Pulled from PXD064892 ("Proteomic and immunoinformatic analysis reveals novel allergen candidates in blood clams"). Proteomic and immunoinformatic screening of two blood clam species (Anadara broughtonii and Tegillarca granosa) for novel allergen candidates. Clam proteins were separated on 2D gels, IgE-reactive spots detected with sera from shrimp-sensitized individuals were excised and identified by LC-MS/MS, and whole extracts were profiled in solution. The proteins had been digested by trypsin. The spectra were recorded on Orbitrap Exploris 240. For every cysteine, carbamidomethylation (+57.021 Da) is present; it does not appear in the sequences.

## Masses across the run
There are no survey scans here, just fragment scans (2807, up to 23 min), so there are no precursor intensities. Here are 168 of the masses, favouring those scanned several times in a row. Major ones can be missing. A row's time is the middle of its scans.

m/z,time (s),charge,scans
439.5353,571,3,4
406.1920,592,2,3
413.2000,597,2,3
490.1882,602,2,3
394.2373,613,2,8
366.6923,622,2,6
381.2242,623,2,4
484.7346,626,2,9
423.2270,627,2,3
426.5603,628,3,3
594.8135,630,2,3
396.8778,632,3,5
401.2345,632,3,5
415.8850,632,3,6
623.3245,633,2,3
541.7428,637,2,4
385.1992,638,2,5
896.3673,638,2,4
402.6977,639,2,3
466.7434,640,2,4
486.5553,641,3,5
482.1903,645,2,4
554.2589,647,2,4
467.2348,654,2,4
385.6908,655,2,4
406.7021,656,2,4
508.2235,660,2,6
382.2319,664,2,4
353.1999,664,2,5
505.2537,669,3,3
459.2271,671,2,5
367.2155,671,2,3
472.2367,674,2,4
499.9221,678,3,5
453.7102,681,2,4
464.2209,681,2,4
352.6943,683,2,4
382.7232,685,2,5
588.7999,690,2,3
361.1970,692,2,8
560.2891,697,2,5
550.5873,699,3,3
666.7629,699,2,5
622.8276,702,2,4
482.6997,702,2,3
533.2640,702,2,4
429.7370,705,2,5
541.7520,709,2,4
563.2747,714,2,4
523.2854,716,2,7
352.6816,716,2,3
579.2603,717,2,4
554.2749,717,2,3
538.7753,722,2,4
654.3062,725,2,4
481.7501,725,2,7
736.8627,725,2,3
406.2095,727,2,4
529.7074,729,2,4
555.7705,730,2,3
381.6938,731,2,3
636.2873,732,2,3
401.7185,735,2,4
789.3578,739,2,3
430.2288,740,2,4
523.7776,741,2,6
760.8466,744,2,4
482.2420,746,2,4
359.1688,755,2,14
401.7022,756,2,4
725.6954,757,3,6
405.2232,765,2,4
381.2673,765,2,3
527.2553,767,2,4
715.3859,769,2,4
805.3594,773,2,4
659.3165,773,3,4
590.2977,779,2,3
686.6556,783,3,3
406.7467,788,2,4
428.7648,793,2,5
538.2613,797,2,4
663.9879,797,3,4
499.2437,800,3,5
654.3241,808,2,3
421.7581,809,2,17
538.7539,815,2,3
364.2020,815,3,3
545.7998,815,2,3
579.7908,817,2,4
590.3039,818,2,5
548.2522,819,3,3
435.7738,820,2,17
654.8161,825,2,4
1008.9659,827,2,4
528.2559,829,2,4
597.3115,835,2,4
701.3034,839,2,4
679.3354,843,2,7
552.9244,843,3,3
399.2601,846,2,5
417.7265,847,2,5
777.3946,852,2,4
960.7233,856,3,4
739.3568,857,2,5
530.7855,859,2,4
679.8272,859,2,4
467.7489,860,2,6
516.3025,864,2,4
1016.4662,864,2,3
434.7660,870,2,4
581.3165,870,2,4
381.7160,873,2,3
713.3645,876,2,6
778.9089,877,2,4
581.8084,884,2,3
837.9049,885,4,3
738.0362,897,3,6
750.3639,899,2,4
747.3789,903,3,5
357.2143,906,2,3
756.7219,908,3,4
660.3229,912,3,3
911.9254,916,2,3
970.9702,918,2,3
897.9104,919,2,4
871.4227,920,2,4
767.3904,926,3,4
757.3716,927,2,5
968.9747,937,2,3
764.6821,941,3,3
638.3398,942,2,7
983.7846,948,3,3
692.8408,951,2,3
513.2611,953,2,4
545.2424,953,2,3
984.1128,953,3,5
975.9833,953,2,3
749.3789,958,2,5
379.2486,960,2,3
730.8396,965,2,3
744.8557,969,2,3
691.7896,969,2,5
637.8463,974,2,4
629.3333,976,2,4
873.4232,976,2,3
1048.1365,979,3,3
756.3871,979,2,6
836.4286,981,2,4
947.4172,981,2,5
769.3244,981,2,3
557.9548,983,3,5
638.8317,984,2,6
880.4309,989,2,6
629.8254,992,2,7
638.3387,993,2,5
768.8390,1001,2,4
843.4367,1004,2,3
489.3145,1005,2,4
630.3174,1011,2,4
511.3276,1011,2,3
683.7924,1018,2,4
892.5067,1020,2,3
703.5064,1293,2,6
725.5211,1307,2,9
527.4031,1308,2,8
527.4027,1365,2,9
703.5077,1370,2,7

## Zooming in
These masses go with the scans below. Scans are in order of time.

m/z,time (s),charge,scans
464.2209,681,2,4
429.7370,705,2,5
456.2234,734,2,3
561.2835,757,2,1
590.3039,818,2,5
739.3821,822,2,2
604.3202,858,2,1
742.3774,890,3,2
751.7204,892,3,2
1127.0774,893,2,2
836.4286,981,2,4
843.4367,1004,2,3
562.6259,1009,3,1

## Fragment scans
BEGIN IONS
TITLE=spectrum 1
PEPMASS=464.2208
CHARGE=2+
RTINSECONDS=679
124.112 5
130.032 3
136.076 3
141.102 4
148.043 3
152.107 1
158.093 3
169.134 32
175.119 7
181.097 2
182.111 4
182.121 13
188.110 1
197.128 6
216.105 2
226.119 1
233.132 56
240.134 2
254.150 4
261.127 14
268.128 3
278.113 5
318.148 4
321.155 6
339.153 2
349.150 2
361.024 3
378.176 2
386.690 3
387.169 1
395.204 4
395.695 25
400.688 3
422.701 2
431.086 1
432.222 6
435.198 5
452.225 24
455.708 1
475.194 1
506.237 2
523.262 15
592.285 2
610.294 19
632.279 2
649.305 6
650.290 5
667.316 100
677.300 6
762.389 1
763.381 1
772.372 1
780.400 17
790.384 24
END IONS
Candidate sequences: {"M[+15.9949]ISQNYR": "98%"}
Assigned peaks:
- imm. Y, 136.076
- y(1)-NH3, 158.093
- y(1), 175.119
- b(2)-CH4SO, 197.128
- a(2), 233.132
- b(2), 261.127
- NY internal, 278.113
- y(2)-NH3, 321.155
- precursor-CH4SO++, 432.222
- y(3)-NH3, 435.198
- y(3), 452.225
- precursor-NH3++, 455.708
- y(5)-H2O, 649.305
- y(5)-NH3, 650.290
- y(5), 667.316
- y(6)-H2O, 762.389
- y(6), 780.400

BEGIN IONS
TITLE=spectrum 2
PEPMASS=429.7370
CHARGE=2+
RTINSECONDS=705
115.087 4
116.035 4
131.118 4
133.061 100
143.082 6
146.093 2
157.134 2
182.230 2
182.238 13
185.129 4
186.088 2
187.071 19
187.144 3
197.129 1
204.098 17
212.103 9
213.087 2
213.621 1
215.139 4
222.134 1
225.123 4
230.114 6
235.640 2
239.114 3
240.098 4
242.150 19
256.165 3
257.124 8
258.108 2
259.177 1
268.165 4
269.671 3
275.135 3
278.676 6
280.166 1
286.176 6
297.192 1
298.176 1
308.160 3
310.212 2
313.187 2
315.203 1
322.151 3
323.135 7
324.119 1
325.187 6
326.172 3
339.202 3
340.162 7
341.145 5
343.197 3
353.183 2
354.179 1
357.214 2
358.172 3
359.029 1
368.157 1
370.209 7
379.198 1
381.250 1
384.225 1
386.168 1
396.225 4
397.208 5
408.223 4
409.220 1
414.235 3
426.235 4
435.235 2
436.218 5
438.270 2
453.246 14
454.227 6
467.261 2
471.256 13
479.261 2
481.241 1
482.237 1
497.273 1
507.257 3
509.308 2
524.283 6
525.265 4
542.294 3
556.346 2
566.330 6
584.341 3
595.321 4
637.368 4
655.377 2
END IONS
Candidate sequences: {"IQQTIAAN": "99%"}
Assigned peaks:
- AA-CO internal, 115.087
- y(1)-NH3, 116.035
- y(1), 133.061
- AA internal, 143.082
- IA-CO internal, 157.134
- IA internal, 185.129
- y(2)-H2O, 186.088
- y(2)-NH3, 187.071
- TI-CO internal, 187.144
- TI-H2O internal, 197.129
- y(2), 204.098
- QT-H2O internal, 212.103
- TI internal, 215.139
- b(2)-NH3, 225.123
- QT internal, 230.114
- b(2), 242.150
- IAA internal, 256.165
- y(3)-H2O, 257.124
- y(3)-NH3, 258.108
- TIA-H2O internal, 268.165
- y(3), 275.135
- TIA internal, 286.176
- QTI-H2O internal, 325.187
- QQT-H2O internal, 340.162
- QTI internal, 343.197
- b(3)-NH3, 353.183
- TIAA internal, 357.214
- QQT internal, 358.172
- b(3), 370.209
- QTIA internal, 414.235
- b(4)-H2O, 453.246
- b(4)-NH3, 454.227
- b(4), 471.256
- a(5), 556.346
- b(5)-H2O, 566.330
- b(5), 584.341
- b(6)-H2O, 637.368
- b(6), 655.377

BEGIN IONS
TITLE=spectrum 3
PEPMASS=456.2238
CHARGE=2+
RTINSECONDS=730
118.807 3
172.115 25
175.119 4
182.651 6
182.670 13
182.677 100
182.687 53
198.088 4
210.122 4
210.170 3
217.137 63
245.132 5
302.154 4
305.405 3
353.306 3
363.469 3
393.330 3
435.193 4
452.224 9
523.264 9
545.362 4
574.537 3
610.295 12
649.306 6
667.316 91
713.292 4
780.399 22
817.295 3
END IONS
Compared with scan 1, the neutral mass is about 15.99 Da lighter. Shared peaks include scan 1's y(1), y(3), y(5) and y(6). Moved by the same mass: that scan's b(2) to 245.132.
Candidate sequences: {"MISQNYR": "90%"}
Assigned peaks:
- y(1), 175.119
- a(2), 217.137
- b(2), 245.132
- y(3), 452.224
- y(5)-H2O, 649.306
- y(5), 667.316
- y(6), 780.399

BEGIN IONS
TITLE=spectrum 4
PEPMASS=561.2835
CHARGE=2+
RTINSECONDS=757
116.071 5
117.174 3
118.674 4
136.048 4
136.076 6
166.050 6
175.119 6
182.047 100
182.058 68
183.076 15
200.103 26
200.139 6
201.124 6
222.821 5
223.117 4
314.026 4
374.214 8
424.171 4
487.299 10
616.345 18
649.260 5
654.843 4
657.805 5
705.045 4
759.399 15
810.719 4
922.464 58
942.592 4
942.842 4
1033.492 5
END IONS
Candidate sequences: {"AQYE[+14.0157]E[+14.0157]IANR": "50%", "AQYE[+14.0157]EIANR[+14.0157]": "40%"}
The fragments leave the site open.
Assigned peaks (top candidate):
- imm. Y, 136.076
- y(1), 175.119
- b(2)-NH3, 183.076
- b(2), 200.103
- y(5), 616.345
- y(6), 759.399
- y(7), 922.464
- y(8)-NH3, 1033.492

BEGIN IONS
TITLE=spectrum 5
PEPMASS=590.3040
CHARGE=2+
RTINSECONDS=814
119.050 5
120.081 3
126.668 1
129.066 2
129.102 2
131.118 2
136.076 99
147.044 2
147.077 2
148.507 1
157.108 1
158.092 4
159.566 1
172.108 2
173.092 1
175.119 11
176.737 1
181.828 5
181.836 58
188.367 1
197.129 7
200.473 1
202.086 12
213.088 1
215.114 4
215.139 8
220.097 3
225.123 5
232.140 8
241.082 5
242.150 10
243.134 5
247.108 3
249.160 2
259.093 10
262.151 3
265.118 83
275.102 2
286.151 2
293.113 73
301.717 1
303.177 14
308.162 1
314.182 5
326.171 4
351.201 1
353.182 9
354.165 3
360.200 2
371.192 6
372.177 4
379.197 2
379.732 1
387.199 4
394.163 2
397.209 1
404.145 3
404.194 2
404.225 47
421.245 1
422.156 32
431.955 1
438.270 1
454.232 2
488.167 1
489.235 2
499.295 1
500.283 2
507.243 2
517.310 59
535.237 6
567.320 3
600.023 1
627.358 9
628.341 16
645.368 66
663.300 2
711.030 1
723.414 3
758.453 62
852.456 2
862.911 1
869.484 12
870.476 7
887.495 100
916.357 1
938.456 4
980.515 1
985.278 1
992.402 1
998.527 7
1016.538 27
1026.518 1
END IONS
Candidate sequences: {"YEELQITAGR": "99%"}
Assigned peaks:
- AG internal, 129.066
- imm. Y, 136.076
- y(1)-H2O, 157.108
- y(1)-NH3, 158.092
- TA internal, 173.092
- y(1), 175.119
- IT-H2O internal, 197.129
- y(2)-NH3, 215.114
- IT internal, 215.139
- EL-H2O internal, 225.123
- y(2), 232.140
- EE-H2O internal, 241.082
- LQ internal, 242.150
- EL internal, 243.134
- EE internal, 259.093
- a(2), 265.118
- b(2)-H2O, 275.102
- y(3)-NH3, 286.151
- b(2), 293.113
- y(3), 303.177
- y(6)-H2O++, 314.182
- ELQ-H2O internal, 353.182
- EEL-H2O internal, 354.165
- ELQ internal, 371.192
- EEL internal, 372.177
- y(7)++, 379.732
- y(4)-NH3, 387.199
- a(3), 394.163
- b(3)-H2O, 404.145
- y(4), 404.225
- b(3), 422.156
- y(5)-H2O, 499.295
- y(5)-NH3, 500.283
- a(4), 507.243
- y(5), 517.310
- b(4), 535.237
- y(6)-H2O, 627.358
- y(6)-NH3, 628.341
- y(6), 645.368
- b(5), 663.300
- y(7), 758.453
- y(8)-H2O, 869.484
- y(8)-NH3, 870.476
- y(8), 887.495
- y(9)-H2O, 998.527
- y(9), 1016.538

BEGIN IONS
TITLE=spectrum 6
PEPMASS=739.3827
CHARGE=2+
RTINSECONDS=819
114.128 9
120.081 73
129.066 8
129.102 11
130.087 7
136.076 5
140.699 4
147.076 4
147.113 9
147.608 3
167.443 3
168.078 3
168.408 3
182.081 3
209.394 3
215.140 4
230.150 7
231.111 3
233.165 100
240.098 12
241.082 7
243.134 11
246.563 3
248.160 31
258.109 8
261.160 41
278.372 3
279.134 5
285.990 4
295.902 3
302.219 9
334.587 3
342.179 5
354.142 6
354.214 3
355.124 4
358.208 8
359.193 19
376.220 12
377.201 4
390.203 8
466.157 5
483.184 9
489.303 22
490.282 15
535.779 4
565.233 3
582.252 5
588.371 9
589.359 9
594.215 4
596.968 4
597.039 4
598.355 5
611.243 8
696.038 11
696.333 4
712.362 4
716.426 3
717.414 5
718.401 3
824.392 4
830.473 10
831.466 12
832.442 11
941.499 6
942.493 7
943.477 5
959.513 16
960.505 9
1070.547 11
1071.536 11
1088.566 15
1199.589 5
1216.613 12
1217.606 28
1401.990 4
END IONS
Candidate sequences: {"FLEQQN[+0.9840]Q[+0.9840]VLQTK": "60%", "FLEQ[+0.9840]QNQ[+0.9840]VLQTK": "15%", "FLEQQ[+0.9840]NQ[+0.9840]VLQTK": "10%", "FLEQ[+0.9840]Q[+0.9840]NQVLQTK": "5%"}
The fragments leave the site open.
Assigned peaks (top candidate):
- imm. F, 120.081
- y(1)-H2O, 129.102
- y(1)-NH3, 130.087
- y(1), 147.113
- LE-CO internal, 215.140
- y(2)-H2O, 230.150
- a(2), 233.165
- EQ-H2O internal, 240.098
- LE internal, 243.134
- y(2), 248.160
- EQ internal, 258.109
- b(2), 261.160
- y(3)-H2O, 358.208
- y(3)-NH3, 359.193
- y(3), 376.220
- b(3), 390.203
- y(4), 489.303
- y(9)-H2O++, 535.779
- y(5), 588.371
- y(6), 717.414
- y(7), 832.442
- y(8)-H2O, 942.493
- y(8)-NH3, 943.477
- y(8), 960.505
- y(9)-H2O, 1070.547
- y(9)-NH3, 1071.536
- y(9), 1088.566
- y(10)-H2O, 1199.589
- y(10), 1217.606

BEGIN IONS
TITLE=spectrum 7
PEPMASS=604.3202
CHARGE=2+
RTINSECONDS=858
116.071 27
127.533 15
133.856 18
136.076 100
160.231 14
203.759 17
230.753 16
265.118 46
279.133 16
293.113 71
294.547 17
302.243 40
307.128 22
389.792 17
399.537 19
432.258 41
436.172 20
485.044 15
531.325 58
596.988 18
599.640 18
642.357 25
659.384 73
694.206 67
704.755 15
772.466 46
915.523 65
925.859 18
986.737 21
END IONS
Candidate sequences: {"YEE[+14.0157]LQITAGR[+14.0157]": "40%", "other": "60%"}
Assigned peaks:
- imm. Y, 136.076
- a(2), 265.118
- b(2), 293.113
- b(3), 436.172
- y(5), 531.325
- y(6)-NH3, 642.357
- y(6), 659.384
- y(7), 772.466
- y(8), 915.523

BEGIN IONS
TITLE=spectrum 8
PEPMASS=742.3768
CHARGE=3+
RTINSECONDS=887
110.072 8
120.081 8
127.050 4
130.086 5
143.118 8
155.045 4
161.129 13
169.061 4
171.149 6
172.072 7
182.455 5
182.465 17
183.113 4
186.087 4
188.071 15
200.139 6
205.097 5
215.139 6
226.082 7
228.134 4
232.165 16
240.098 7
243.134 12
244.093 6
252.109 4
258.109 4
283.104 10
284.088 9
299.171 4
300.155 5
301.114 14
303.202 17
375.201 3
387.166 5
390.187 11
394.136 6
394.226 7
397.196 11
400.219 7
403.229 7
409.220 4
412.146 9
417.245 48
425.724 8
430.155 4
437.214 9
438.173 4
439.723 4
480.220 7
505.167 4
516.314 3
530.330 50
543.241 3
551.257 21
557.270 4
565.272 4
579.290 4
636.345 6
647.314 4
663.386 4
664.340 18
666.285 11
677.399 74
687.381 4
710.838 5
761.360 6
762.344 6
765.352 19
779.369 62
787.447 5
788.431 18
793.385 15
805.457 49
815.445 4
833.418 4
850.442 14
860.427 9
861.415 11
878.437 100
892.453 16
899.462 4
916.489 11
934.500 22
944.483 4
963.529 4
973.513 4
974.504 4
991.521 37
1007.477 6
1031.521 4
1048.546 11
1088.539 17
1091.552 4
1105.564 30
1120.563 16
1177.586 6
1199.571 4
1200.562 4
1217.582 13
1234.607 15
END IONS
Candidate sequences: {"LGEHNIEVLEGNEQFINAAK": "90%"}
Assigned peaks:
- imm. H, 110.072
- imm. F, 120.081
- y(1)-NH3, 130.086
- a(2), 143.118
- y(2)-H2O, 200.139
- b(3), 300.155
- b(7)++, 397.196
- y(4), 403.229
- a(4), 409.220
- b(4), 437.214
- y(5), 516.314
- b(5), 551.257
- a(6), 636.345
- b(6)-NH3, 647.314
- y(6), 663.386
- b(6), 664.340
- b(7), 793.385
- b(8), 892.453
- y(10), 1091.552

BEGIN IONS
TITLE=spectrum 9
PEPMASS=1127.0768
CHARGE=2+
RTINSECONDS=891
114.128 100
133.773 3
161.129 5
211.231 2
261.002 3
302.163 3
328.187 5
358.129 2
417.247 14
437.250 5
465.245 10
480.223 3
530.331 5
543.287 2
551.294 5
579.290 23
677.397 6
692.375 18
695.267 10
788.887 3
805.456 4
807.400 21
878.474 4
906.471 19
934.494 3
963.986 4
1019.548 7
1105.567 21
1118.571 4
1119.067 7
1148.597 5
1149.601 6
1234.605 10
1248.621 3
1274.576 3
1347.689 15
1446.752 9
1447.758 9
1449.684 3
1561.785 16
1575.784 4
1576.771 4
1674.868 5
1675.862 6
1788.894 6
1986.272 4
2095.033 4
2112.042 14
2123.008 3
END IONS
Candidate sequences: unassigned

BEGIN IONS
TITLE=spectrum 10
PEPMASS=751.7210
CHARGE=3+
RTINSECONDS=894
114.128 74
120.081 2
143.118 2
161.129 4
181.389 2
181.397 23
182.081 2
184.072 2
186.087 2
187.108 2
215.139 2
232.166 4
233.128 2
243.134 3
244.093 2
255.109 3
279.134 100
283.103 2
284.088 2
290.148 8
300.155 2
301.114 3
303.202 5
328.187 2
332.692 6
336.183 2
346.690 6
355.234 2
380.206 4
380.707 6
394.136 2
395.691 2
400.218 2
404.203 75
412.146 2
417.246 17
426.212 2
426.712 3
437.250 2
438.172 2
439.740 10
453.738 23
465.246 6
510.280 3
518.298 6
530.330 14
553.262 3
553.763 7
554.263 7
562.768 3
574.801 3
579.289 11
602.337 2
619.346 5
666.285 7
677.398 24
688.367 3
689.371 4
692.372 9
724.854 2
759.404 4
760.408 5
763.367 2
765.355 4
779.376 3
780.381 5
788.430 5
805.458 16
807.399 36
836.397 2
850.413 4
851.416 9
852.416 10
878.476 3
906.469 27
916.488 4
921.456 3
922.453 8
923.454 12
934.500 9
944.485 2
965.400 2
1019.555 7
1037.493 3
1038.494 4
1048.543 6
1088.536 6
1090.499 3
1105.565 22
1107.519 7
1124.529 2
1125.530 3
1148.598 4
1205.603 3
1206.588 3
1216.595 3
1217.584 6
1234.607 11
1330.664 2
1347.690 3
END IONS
Candidate sequences: no peptide assigned

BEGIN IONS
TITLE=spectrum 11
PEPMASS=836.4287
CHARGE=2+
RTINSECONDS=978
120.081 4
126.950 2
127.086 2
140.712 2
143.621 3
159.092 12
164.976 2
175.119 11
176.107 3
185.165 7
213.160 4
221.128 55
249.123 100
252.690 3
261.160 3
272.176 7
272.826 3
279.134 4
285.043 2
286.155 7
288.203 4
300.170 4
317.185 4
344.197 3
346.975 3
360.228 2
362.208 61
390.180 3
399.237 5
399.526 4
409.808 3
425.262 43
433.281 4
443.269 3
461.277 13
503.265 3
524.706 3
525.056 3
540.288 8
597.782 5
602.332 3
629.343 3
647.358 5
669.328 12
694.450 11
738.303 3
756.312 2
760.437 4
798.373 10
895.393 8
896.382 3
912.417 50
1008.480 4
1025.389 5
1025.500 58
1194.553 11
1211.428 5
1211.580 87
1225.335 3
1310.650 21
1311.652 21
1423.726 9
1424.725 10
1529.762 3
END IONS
Candidate sequences: {"TFLVWINEEDHLR": "99%"}
Assigned peaks:
- imm. F, 120.081
- imm. W, 159.092
- y(1), 175.119
- LV-CO internal, 185.165
- LV internal, 213.160
- a(2), 221.128
- b(2), 249.123
- FL internal, 261.160
- WI-CO internal, 272.176
- VW internal, 286.155
- y(2), 288.203
- WI internal, 300.170
- b(3)-H2O, 344.197
- FLV internal, 360.228
- b(3), 362.208
- LVW internal, 399.237
- y(3), 425.262
- a(4), 433.281
- b(4)-H2O, 443.269
- b(4), 461.277
- y(4), 540.288
- y(9)-NH3++, 597.782
- b(5)-H2O, 629.343
- b(5), 647.358
- y(5), 669.328
- b(6), 760.437
- y(6), 798.373
- y(7)-NH3, 895.393
- y(7), 912.417
- y(8)-NH3, 1008.480
- y(8), 1025.500
- y(9)-NH3, 1194.553
- y(9), 1211.580
- y(10), 1310.650
- y(10) isotope, 1311.652
- y(11), 1423.726
- y(11) isotope, 1424.725

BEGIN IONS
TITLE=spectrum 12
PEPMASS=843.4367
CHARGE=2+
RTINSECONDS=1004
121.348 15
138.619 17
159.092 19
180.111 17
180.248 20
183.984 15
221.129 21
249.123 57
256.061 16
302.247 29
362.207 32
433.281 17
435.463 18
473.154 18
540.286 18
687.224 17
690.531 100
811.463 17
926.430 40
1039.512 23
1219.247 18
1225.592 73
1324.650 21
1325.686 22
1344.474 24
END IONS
Candidate sequences: {"TFLVWINE[+14.0157]EDHLR": "45%", "TFLVWINEE[+14.0157]DHLR": "45%", "other": "10%"}
The fragments leave the site open.
Assigned peaks (top candidate):
- imm. W, 159.092
- a(2), 221.129
- b(2), 249.123
- b(3), 362.207
- y(4), 540.286
- y(7), 926.430
- y(8), 1039.512
- y(9), 1225.592
- y(10), 1324.650

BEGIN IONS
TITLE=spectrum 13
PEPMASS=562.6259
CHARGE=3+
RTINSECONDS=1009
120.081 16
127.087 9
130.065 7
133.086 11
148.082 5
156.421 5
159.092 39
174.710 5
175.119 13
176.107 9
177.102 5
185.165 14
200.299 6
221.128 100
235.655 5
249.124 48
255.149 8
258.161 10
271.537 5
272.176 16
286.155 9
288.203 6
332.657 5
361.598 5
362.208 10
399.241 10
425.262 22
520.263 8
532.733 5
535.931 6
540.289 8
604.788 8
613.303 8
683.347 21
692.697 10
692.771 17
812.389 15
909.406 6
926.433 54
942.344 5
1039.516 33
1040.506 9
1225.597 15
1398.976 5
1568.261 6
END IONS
Against scan 11, the neutral mass is about 14.01 Da heavier. Shared peaks include that scan's b(2), b(3), y(1), y(2), y(3) and y(4). Shifted by that mass: that scan's y(5) to 683.347, y(6) to 812.389, y(7) to 926.433, y(8) to 1039.516, y(9) to 1225.597.
Candidate sequences: {"TFLVWINEE[+14.0157]DHLR": "90%"}
Assigned peaks:
- imm. F, 120.081
- imm. W, 159.092
- y(1), 175.119
- a(2), 221.128
- b(2), 249.124
- VW-CO internal, 258.161
- VW internal, 286.155
- y(2), 288.203
- b(3), 362.208
- LVW internal, 399.241
- y(3), 425.262
- y(8)++, 520.263
- y(4), 540.289
- y(9)-NH3++, 604.788
- y(9)++, 613.303
- y(5), 683.347
- y(6), 812.389
- y(7)-NH3, 909.406
- y(7), 926.433
- y(8), 1039.516
- y(9), 1225.597

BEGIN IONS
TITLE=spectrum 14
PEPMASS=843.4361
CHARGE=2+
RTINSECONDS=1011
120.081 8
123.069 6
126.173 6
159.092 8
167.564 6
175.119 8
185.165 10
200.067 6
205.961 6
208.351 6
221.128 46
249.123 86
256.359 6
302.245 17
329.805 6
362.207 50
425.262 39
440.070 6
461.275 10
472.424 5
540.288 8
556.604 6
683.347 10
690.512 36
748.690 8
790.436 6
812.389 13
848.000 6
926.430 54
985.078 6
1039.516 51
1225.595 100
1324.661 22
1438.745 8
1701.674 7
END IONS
Same neutral mass as scan 13, in a different charge state and at about the same time. Shared peaks include that scan's y(1), y(3), y(4), y(5), y(6), y(7), y(8) and y(9).
Candidate sequences: {"TFLVWINEE[+14.0157]DHLR": "80%", "TFLVWINE[+14.0157]EDHLR": "5%"}
The fragments leave the site open.
Assigned peaks (top candidate):
- imm. F, 120.081
- imm. W, 159.092
- y(1), 175.119
- a(2), 221.128
- b(2), 249.123
- b(3), 362.207
- y(3), 425.262
- b(4), 461.275
- y(4), 540.288
- y(5), 683.347
- y(6), 812.389
- y(7), 926.430
- y(8), 1039.516
- y(9), 1225.595
- y(10), 1324.661

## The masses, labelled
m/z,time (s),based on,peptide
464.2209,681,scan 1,M[+15.9949]ISQNYR
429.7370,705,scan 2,IQQTIAAN
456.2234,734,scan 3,MISQNYR
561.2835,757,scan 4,AQYE[+14.0157]E[+14.0157]IANR (site uncertain)
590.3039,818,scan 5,YEELQITAGR
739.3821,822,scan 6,FLEQQN[+0.9840]Q[+0.9840]VLQTK (site uncertain)
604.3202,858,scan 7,YEE[+14.0157]LQITAGR[+14.0157] (only a guess)
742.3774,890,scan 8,LGEHNIEVLEGNEQFINAAK
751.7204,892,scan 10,unknown
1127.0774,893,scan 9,unknown
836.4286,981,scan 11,TFLVWINEEDHLR
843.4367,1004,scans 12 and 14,TFLVWINEE[+14.0157]DHLR (site uncertain)
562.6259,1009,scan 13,TFLVWINEE[+14.0157]DHLR